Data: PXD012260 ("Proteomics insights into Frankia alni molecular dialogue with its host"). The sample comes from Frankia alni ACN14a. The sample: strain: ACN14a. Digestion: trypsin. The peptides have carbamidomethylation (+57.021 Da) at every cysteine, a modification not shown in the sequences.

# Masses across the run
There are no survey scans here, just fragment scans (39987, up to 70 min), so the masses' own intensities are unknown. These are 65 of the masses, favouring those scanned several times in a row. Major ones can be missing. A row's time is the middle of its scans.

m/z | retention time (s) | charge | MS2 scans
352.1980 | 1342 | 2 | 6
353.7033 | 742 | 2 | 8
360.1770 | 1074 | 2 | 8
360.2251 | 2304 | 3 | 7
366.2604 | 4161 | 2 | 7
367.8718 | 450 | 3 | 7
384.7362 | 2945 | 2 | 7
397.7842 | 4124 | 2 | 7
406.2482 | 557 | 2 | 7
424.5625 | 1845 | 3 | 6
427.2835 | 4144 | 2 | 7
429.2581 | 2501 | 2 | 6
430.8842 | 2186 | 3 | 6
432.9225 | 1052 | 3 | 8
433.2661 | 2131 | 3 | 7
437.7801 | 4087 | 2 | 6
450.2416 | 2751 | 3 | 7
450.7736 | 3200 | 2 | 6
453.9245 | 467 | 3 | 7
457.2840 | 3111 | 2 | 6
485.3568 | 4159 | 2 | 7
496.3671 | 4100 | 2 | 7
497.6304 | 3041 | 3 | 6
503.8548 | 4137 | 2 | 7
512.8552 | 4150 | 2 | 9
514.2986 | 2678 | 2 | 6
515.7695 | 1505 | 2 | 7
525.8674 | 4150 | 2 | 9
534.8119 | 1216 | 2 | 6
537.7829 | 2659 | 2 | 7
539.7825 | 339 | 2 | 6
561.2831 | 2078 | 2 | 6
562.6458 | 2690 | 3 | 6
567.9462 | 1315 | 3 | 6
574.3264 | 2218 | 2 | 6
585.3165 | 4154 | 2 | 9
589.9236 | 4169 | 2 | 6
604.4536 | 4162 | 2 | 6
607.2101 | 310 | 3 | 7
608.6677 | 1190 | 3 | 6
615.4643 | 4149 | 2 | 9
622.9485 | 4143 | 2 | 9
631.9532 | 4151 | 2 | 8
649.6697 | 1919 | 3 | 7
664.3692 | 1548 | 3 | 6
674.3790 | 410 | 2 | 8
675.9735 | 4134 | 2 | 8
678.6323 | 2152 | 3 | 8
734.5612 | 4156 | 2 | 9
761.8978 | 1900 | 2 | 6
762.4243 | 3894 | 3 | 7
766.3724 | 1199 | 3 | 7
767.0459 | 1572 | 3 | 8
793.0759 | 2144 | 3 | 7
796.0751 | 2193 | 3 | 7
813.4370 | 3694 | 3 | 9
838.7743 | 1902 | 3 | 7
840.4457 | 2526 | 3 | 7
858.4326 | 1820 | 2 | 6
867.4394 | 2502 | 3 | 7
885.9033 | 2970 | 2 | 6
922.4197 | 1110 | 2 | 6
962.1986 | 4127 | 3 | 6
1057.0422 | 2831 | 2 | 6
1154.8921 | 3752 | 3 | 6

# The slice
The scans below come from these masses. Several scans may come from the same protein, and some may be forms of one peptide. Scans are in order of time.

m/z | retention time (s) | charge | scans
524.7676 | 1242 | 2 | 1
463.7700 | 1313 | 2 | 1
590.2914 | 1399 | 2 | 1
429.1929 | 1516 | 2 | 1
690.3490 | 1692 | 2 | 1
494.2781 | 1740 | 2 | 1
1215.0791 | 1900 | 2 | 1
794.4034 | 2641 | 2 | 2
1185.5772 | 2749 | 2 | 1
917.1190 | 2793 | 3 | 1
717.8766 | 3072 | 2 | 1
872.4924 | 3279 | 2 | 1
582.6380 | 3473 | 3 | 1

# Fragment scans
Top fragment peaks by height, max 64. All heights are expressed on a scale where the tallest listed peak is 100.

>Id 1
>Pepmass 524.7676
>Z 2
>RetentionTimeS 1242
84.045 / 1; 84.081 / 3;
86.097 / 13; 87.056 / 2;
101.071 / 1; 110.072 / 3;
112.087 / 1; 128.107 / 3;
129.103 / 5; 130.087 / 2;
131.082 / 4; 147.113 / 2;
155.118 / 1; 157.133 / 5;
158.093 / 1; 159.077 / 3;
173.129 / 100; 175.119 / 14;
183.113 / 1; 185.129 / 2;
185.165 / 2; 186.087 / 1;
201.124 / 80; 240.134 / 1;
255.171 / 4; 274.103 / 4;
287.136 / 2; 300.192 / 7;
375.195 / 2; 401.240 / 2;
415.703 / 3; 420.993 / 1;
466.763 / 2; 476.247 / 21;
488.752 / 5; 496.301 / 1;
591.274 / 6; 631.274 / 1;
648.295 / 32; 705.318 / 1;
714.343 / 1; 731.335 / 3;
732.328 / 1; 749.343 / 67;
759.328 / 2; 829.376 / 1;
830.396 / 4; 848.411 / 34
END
Peak labels:
- 84.045: immonium E-H2O
- 86.097: immonium L/I
- 112.087: immonium R-NH3
- 131.082: TG-CO internal
- 158.093: y1-NH3
- 159.077: TG internal
- 173.129: a2
- 175.119: y1
- 183.113: b2-H2O
- 201.124: b2
- 274.103: TGD internal
- 287.136: y2-NH3
- 300.192: b3
- 375.195: y3
- 401.240: b4
- 415.703: y8-H2O++
- 476.247: y4
- 591.274: y5
- 631.274: y6-NH3
- 648.295: y6
- 731.335: y7-H2O
- 749.343: y7
- 830.396: y8-H2O
- 848.411: y8
Call: SLVTGDTAER
Match confidence: 99%
Also possible: -
Source protein: DUF8083 domain-containing protein (FRAAL0133, Q0RUC8)

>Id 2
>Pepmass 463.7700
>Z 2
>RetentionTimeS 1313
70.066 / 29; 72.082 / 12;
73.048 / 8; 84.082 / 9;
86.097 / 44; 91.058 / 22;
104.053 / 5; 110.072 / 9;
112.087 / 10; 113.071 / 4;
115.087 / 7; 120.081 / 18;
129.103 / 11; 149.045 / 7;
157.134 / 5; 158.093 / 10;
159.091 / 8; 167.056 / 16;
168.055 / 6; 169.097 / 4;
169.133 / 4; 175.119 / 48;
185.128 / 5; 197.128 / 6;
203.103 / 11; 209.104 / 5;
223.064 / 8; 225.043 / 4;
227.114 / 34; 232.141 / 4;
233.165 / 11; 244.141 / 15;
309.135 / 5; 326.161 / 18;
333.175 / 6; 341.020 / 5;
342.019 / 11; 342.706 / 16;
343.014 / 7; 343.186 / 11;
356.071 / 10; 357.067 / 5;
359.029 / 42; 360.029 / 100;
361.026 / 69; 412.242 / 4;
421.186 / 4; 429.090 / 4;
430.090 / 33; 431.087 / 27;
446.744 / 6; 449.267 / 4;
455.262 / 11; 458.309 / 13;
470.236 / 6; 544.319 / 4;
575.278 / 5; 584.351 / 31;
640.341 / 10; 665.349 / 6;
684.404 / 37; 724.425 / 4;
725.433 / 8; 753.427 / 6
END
Peak labels:
- 70.066: immonium P
- 86.097: immonium L/I
- 112.087: immonium R-NH3
- 158.093: y1-NH3
- 159.091: immonium W
- 175.119: y1
- 326.161: b2-NH3
- 343.186: b2
- 412.242: a3
- 455.262: p-NH3++
- 584.351: y5
Call: WRPLQAR
Match confidence: 50%
Also possible: something unlisted (prob. 50%)
Source protein: DUF8083 domain-containing protein (FRAAL0133, Q0RUC8), if the peptide is right

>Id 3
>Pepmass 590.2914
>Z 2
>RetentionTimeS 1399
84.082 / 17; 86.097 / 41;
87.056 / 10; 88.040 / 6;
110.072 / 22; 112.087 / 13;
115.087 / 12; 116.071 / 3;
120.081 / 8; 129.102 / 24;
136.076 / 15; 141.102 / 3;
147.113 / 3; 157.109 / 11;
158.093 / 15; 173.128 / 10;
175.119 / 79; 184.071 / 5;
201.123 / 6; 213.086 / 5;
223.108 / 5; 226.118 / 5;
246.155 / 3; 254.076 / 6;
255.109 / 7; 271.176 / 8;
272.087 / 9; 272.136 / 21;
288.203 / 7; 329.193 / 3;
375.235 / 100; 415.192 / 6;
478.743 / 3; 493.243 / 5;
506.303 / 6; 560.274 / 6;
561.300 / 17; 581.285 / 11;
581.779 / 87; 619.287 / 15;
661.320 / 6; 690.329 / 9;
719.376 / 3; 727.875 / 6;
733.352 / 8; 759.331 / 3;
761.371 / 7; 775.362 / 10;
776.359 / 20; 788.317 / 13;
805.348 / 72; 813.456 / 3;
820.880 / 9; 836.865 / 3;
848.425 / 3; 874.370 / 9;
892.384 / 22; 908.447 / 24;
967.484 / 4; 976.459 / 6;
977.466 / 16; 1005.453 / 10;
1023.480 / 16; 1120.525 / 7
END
Peak labels:
- 86.097: immonium L/I
- 88.040: immonium D
- 112.087: immonium R-NH3
- 120.081: immonium F
- 157.109: y1-H2O
- 158.093: y1-NH3
- 173.128: SI-CO internal
- 175.119: y1
- 201.123: SI internal
- 255.109: b2-NH3
- 271.176: y2-NH3
- 272.136: b2
- 288.203: y2
- 375.235: y3
- 561.300: y5
- 581.285: p-H2O++
- 581.779: p-NH3++
- 619.287: b5
- 690.329: b6
- 761.371: y7
- 788.317: b7-NH3
- 805.348: b7
- 874.370: b8-H2O
- 892.384: b8
- 908.447: y8
- 977.466: a9
- 1005.453: b9
- 1023.480: y9
Call: RDFAEADSIR
Match confidence: 99%
Also possible: -
Source protein: Cysteine--tRNA ligase (cysS1, Q0RBP0)

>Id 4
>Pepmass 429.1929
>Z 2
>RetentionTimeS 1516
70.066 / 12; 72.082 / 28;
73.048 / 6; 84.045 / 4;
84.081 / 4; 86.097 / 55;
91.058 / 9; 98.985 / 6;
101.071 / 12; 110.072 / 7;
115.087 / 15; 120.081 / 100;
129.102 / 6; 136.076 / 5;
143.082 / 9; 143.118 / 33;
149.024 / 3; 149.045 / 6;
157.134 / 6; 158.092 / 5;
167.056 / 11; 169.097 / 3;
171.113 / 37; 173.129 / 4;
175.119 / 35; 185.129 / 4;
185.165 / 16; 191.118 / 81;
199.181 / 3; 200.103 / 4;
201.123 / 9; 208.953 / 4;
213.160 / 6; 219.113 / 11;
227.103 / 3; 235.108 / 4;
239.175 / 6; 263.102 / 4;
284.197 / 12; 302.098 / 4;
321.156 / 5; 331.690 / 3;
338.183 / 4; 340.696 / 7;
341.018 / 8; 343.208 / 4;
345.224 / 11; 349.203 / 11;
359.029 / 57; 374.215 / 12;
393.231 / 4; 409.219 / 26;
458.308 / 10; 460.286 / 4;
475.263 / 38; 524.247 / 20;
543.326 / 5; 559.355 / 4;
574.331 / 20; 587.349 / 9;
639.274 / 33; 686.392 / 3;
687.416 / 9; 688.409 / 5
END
Peak labels:
- 120.081: immonium F
- 136.076: immonium Y
- 158.092: y1-NH3
- 175.119: y1
- 191.118: a2
- 219.113: b2
- 302.098: DDA internal
- 321.156: y2-NH3
- 338.183: y2
- 409.219: y3
- 524.247: y4
- 639.274: y5
Call: AFDDAYR
Match confidence: 99%
Also possible: -
Source protein: Cysteine--tRNA ligase (cysS1, Q0RBP0)
Likely also present: VALVTGAAR (2+, m/z 429.26): b2 171.113, b3 284.197, y4 374.215, y5 475.263, y6 574.331, y7 687.416

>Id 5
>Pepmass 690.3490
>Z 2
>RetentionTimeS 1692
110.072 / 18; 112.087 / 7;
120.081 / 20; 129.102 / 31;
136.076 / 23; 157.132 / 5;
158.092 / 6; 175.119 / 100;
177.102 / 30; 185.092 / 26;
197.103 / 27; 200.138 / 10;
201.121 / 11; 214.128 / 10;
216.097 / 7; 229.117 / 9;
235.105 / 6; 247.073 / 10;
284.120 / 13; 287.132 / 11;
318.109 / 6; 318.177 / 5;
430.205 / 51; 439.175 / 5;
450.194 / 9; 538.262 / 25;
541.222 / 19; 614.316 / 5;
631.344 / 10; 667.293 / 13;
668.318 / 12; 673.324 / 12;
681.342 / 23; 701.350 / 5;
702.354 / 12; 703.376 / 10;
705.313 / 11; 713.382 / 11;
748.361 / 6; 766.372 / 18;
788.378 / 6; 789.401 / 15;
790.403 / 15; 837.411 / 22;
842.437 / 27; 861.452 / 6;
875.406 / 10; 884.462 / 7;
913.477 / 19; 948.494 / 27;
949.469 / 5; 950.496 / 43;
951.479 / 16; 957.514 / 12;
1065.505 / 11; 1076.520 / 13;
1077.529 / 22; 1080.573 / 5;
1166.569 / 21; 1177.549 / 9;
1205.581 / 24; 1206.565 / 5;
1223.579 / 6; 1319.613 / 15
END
Peak labels:
- 112.087: immonium R-NH3
- 136.076: immonium Y
- 158.092: y1-NH3
- 175.119: y1
- 197.103: b2-NH3
- 201.121: DL-CO internal
- 214.128: b2
- 229.117: DL internal
- 235.105: AY internal
- 287.132: y2-NH3
- 430.205: b4
- 450.194: y3-NH3
- 538.262: y4
- 681.342: p-H2O++
- 748.361: y6-H2O
- 766.372: y6
- 837.411: y7
- 842.437: b8
- 913.477: b9
- 950.496: y8
- 1166.569: y10
- 1205.581: b11
Call: GRTDLAVEAYER
Match confidence: 99%
Also possible: -
Source protein: DUF8083 domain-containing protein (FRAAL0133, Q0RUC8)

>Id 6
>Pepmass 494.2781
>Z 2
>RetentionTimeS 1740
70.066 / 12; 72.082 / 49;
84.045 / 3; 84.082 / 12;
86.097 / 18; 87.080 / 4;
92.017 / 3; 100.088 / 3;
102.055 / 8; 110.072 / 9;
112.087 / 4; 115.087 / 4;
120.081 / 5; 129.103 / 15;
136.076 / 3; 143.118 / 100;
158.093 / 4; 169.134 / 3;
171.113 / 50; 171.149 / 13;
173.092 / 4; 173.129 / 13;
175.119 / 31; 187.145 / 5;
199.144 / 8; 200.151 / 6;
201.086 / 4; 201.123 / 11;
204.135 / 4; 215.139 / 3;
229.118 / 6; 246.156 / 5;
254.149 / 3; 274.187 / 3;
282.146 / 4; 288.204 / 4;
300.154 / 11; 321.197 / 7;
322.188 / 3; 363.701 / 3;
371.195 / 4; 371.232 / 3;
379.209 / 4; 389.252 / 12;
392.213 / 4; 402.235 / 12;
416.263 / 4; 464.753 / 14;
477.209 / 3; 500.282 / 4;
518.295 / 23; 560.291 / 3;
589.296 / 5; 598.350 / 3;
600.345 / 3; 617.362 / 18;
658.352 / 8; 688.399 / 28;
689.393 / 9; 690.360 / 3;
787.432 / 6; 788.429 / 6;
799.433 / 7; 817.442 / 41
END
Peak labels:
- 72.082: immonium V
- 84.045: immonium E-H2O
- 86.097: immonium L/I
- 102.055: immonium E
- 112.087: immonium R-NH3
- 143.118: a2
- 158.093: y1-NH3
- 171.113: b2
- 173.092: EA-CO internal
- 175.119: y1
- 187.145: TL-CO internal
- 201.086: EA internal
- 201.123: VE-CO internal
- 215.139: TL internal
- 229.118: VE internal
- 282.146: b3-H2O
- 288.204: y2
- 300.154: b3
- 371.195: b4
- 389.252: y3
- 500.282: y4-H2O
- 518.295: y4
- 617.362: y5
- 688.399: y6
- 799.433: y7-H2O
- 817.442: y7
Call: AVEAVETLR
Match confidence: 99%
Also possible: -
Source protein: DUF8083 domain-containing protein (FRAAL0133, Q0RUC8)

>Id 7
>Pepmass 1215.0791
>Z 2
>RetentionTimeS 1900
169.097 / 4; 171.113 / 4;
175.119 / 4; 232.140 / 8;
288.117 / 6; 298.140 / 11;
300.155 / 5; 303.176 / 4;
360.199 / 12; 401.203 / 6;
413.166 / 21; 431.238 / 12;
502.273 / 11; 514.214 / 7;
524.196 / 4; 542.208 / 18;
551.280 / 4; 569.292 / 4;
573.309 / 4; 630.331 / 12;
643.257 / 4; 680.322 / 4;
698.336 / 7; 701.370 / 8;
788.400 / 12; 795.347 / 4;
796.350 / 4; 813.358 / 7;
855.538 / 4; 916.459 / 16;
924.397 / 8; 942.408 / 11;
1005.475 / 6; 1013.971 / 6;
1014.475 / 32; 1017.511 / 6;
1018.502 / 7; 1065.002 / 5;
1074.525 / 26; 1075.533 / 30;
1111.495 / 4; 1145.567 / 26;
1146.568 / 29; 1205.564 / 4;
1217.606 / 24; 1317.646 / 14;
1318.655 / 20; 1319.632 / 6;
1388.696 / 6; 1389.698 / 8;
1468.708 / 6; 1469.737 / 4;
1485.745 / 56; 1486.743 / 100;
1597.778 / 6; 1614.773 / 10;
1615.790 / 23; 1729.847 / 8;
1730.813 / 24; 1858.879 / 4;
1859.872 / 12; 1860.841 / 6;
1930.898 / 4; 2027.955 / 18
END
Peak labels: no ion series assigned
Call: unassigned

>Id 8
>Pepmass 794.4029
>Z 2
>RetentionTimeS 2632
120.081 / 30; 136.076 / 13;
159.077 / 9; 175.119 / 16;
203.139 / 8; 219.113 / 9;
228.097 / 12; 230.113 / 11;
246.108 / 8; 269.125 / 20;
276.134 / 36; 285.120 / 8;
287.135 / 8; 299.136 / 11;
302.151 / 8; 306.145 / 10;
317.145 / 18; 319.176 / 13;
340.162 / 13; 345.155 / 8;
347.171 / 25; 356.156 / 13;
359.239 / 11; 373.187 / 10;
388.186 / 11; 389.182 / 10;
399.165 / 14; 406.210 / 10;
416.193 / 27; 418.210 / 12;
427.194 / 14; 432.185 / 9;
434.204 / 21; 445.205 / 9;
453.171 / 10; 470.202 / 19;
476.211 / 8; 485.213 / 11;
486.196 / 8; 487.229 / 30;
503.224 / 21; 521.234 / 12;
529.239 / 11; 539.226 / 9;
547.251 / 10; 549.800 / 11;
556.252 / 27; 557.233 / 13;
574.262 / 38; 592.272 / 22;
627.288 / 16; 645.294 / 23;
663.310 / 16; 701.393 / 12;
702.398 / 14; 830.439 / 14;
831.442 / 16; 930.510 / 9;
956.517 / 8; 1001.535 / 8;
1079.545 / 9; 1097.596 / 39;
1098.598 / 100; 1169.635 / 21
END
Peak labels:
- 175.119: y1
- 359.239: y3
- 701.393: y7
- 702.398: y7 13C
- 830.439: y8
- 831.442: y8 13C
- 1097.596: y11
- 1098.598: y11 13C
Call: GGSSEAPAVEGIGDLAR at M+2
Match confidence: 75%
Also possible: something unlisted (prob. 25%)
Source protein: DUF8083 domain-containing protein (FRAAL0133, Q0RUC8), if the peptide is right

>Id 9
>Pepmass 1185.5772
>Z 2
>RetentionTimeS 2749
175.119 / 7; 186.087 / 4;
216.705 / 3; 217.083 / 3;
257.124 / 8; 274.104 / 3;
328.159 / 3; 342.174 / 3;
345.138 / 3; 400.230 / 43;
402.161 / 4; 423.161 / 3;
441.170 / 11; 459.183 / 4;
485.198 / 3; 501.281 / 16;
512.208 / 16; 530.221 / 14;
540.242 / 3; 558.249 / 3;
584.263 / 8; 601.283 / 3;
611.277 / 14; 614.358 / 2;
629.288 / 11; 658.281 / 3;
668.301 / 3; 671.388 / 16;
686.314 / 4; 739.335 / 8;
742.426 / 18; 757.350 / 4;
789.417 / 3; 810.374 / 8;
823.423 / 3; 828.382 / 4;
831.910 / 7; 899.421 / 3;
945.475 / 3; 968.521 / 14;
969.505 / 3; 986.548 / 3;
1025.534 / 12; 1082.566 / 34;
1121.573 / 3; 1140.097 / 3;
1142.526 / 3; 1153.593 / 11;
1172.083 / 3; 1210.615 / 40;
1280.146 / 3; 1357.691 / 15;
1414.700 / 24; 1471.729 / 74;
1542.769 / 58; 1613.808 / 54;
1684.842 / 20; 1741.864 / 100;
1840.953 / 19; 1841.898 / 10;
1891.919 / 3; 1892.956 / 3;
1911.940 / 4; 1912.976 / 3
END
Peak labels:
- 175.119: y1
- 186.087: b3
- 257.124: b4
- 274.104: ASD internal
- 345.138: AASD internal
- 400.230: y3
- 441.170: b6-H2O
- 459.183: b6
- 501.281: y4
- 512.208: b7-H2O
- 530.221: b7
- 611.277: b8-H2O
- 614.358: y5
- 629.288: b8
- 668.301: b9-H2O
- 671.388: y6
- 686.314: b9
- 739.335: b10-H2O
- 742.426: y7
- 757.350: b10
- 810.374: b11-H2O
- 828.382: b11
- 899.421: b12
- 968.521: y9
- 1025.534: y10
- 1082.566: y11
- 1142.526: b15-H2O
- 1153.593: y12
- 1210.615: y13
- 1357.691: y14
- 1414.700: y15
- 1471.729: y16
- 1542.769: y17
- 1613.808: y18
- 1684.842: y19
- 1741.864: y20
- 1840.953: y21
- 1911.940: y22
Call: GGAASDAVGAAAGGFGAGGPEAGLTPQR
Match confidence: 99%
Also possible: -
Source protein: Cysteine--tRNA ligase (cysS1, Q0RBP0)

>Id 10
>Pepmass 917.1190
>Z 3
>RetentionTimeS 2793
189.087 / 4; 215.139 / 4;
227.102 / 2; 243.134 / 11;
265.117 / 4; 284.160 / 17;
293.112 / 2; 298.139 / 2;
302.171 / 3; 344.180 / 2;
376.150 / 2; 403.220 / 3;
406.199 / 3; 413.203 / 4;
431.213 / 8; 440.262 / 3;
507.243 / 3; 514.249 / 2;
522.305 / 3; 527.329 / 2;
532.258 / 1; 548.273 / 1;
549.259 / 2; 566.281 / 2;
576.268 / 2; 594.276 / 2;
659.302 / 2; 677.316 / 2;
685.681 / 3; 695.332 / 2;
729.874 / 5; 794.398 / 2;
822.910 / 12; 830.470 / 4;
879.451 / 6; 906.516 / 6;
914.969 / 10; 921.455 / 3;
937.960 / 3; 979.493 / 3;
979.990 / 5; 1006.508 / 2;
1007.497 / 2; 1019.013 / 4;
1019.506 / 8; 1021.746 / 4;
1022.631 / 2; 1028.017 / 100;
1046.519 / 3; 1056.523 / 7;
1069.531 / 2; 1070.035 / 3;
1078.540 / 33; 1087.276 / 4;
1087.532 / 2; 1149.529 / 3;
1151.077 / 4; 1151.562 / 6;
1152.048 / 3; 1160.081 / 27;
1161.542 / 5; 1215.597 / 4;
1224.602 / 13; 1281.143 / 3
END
Peak labels:
- 189.087: b2
- 215.139: TL internal
- 227.102: PE internal
- 243.134: LE internal
- 265.117: YT internal
- 284.160: b3-H2O
- 293.112: EY internal
- 298.139: PEA internal
- 302.171: b3
- 344.180: TLE internal
- 403.220: a4
- 406.199: LEY internal
- 413.203: b4-H2O
- 431.213: b4
- 507.243: TLEY internal
- 522.305: y4
- 566.281: a5
- 576.268: b5-H2O
- 594.276: b5
- 677.316: b6-H2O
- 695.332: b6
- 729.874: y13++
- 794.398: y14++
- 822.910: y15++
- 879.451: y16++
- 906.516: y7
- 914.969: y17++
- 979.493: y18++
- 979.990: y18++ 13C
- 1019.013: y19-H2O++
- 1019.506: y19-NH3++
- 1028.017: y19++
- 1069.531: y20-H2O++
- 1070.035: y20-NH3++
- 1078.540: y20++
- 1087.532: b10-H2O
- 1151.077: y21-H2O++
- 1151.562: y21-NH3++
- 1160.081: y21++
- 1215.597: y22-H2O++
- 1224.602: y22++
- 1281.143: y23++
Call: STLEYTPEALGESAAAHDRVETFVR
Match confidence: 99%
Also possible: -
Source protein: Cysteine--tRNA ligase (cysS1, Q0RBP0)

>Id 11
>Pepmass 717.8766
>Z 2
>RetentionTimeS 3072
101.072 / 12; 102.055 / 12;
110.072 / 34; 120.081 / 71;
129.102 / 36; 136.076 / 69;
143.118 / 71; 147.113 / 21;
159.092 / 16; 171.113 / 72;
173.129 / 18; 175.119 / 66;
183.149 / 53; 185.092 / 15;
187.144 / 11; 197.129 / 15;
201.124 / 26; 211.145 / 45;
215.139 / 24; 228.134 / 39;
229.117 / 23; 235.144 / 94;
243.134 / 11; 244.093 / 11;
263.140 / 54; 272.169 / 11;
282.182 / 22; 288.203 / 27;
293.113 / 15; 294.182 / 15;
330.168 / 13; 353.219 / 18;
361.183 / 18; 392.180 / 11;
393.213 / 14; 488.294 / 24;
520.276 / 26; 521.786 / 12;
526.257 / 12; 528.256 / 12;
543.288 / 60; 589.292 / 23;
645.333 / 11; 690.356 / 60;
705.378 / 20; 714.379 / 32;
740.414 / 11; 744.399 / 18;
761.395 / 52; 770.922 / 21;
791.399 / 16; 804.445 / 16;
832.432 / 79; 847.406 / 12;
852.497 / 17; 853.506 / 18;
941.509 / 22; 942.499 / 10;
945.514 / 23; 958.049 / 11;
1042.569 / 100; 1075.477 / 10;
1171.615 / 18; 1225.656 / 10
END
Peak labels:
- 102.055: immonium E
- 120.081: immonium F
- 136.076: immonium Y
- 175.119: y1
- 183.149: PL-CO internal
- 211.145: PL internal
- 235.144: a2
- 263.140: b2
- 282.182: PLA internal
- 293.113: YE internal
- 353.219: PLAA internal
- 392.180: b3
- 521.786: y10++
- 526.257: y5-NH3
- 543.288: y5
- 690.356: y6
- 744.399: b7
- 761.395: y7
- 832.432: y8
- 945.514: y9
- 1042.569: y10
- 1171.615: y11
Call: VYEPLAAFPAAER at M+1
Match confidence: 99%
Also possible: -
Source protein: DUF8083 domain-containing protein (FRAAL0133, Q0RUC8)

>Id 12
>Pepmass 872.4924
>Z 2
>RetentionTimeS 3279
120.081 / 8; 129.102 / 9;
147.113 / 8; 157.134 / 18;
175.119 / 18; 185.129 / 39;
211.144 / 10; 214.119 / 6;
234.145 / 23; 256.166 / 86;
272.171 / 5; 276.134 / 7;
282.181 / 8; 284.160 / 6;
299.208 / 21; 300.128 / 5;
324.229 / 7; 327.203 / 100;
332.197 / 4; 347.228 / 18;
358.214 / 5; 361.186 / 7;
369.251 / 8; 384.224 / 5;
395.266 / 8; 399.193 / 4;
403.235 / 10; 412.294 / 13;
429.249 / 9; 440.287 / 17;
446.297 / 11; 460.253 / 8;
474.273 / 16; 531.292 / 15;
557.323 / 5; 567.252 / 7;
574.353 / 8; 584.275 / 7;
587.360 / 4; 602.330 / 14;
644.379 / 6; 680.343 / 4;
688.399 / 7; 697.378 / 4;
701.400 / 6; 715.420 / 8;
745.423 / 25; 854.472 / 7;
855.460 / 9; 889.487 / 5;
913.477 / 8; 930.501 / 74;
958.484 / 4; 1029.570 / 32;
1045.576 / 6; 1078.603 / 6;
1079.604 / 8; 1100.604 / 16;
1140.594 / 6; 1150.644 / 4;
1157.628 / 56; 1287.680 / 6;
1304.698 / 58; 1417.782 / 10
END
Peak labels:
- 120.081: immonium F
- 129.102: y1-H2O
- 147.113: y1
- 157.134: a2
- 185.129: b2
- 234.145: y2
- 256.166: b3
- 276.134: FGA internal
- 299.208: a4
- 327.203: b4
- 332.197: AIF internal
- 347.228: y3
- 369.251: LAAI internal
- 403.235: AAIF internal
- 412.294: a5
- 440.287: b5
- 446.297: y4
- 574.353: y5
- 587.360: b6
- 644.379: b7
- 688.399: y6
- 715.420: b8
- 745.423: y7
- 913.477: y9-NH3
- 930.501: y9
- 1029.570: y10
- 1100.604: y11
- 1140.594: y12-NH3
- 1157.628: y12
- 1287.680: y13-NH3
- 1304.698: y13
- 1417.782: y14
Call: ALAAIFGAVGQGNQVLSK
Match confidence: 99%
Also possible: -
Source protein: Cysteine--tRNA ligase (cysS1, Q0RBP0)

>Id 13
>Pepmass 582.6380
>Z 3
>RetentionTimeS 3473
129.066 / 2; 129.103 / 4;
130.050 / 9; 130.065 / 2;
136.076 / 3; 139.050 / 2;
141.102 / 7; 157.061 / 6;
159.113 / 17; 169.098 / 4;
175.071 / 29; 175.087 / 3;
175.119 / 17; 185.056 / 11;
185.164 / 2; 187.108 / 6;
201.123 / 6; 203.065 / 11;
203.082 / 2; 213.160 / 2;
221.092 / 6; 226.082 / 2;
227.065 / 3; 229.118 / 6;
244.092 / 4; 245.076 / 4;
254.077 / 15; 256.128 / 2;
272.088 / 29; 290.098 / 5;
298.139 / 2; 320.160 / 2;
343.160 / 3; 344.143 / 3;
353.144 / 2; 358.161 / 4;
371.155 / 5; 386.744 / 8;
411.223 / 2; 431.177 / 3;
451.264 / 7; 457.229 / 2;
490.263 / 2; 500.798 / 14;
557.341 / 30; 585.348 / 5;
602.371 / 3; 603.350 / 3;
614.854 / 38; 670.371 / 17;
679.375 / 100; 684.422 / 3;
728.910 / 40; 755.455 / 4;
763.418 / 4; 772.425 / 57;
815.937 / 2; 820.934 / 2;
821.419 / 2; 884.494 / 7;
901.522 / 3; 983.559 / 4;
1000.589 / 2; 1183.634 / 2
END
Peak labels:
- 159.113: SV-CO internal
- 169.098: SV-H2O internal
- 175.071: a2
- 175.119: y1
- 185.056: b2-H2O
- 185.164: IV-CO internal
- 187.108: SV internal
- 201.123: VE-CO internal
- 203.065: b2
- 213.160: IV internal
- 227.065: ED-H2O internal
- 229.118: VE internal
- 245.076: ED internal
- 272.088: b3-H2O
- 290.098: b3
- 344.143: VED internal
- 358.161: EDI internal
- 371.155: b4-H2O
- 386.744: y7++
- 431.177: SVED internal
- 451.264: y8++
- 457.229: VEDI internal
- 500.798: y9++
- 557.341: y10++
- 585.348: y5-NH3
- 602.371: y5
- 614.854: y11++
- 670.371: y12-H2O++
- 679.375: y12++
- 684.422: y6-NH3
- 728.910: y13++
- 755.455: y7-NH3
- 763.418: y14-H2O++
- 772.425: y14++
- 815.937: y15++
- 884.494: y8-NH3
- 901.522: y8
- 983.559: y9-NH3
- 1000.589: y9
Call: DSSVEDIVEAVSALRR
Match confidence: 99%
Also possible: -
Source protein: DUF8083 domain-containing protein (FRAAL0133, Q0RUC8)

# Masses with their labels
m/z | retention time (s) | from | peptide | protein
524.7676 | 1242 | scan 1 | SLVTGDTAER | DUF8083 domain-containing protein (Q0RUC8)
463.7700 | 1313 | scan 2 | WRPLQAR (uncertain) | DUF8083 domain-containing protein (Q0RUC8), if the peptide is right
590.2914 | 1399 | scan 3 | RDFAEADSIR | cysS1
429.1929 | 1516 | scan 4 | AFDDAYR | cysS1
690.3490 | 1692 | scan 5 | GRTDLAVEAYER | DUF8083 domain-containing protein (Q0RUC8)
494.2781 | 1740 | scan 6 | AVEAVETLR | DUF8083 domain-containing protein (Q0RUC8)
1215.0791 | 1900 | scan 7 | unlabelled | -
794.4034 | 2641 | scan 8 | GGSSEAPAVEGIGDLAR at M+2 (uncertain) | DUF8083 domain-containing protein (Q0RUC8), if the peptide is right
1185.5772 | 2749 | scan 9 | GGAASDAVGAAAGGFGAGGPEAGLTPQR | cysS1
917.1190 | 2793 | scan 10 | STLEYTPEALGESAAAHDRVETFVR | cysS1
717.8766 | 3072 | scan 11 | VYEPLAAFPAAER at M+1 | DUF8083 domain-containing protein (Q0RUC8)
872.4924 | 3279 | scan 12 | ALAAIFGAVGQGNQVLSK | cysS1
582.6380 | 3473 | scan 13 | DSSVEDIVEAVSALRR | DUF8083 domain-containing protein (Q0RUC8)

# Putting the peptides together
- Scans 1, 5, 6, 11 and 13: 5 peptides of DUF8083 domain-containing protein (FRAAL0133, Q0RUC8). These scans cover residues 33-45, 173-182, 200-208 and 255-282 of its 297 residues. Scans 2 and 8 may belong here too.
- Scans 3, 4, 9, 10 and 12: 5 peptides of Cysteine--tRNA ligase (cysS1, Q0RBP0). These scans cover residues 41-47, 250-274, 308-335, 353-370 and 427-436 of its 458 residues.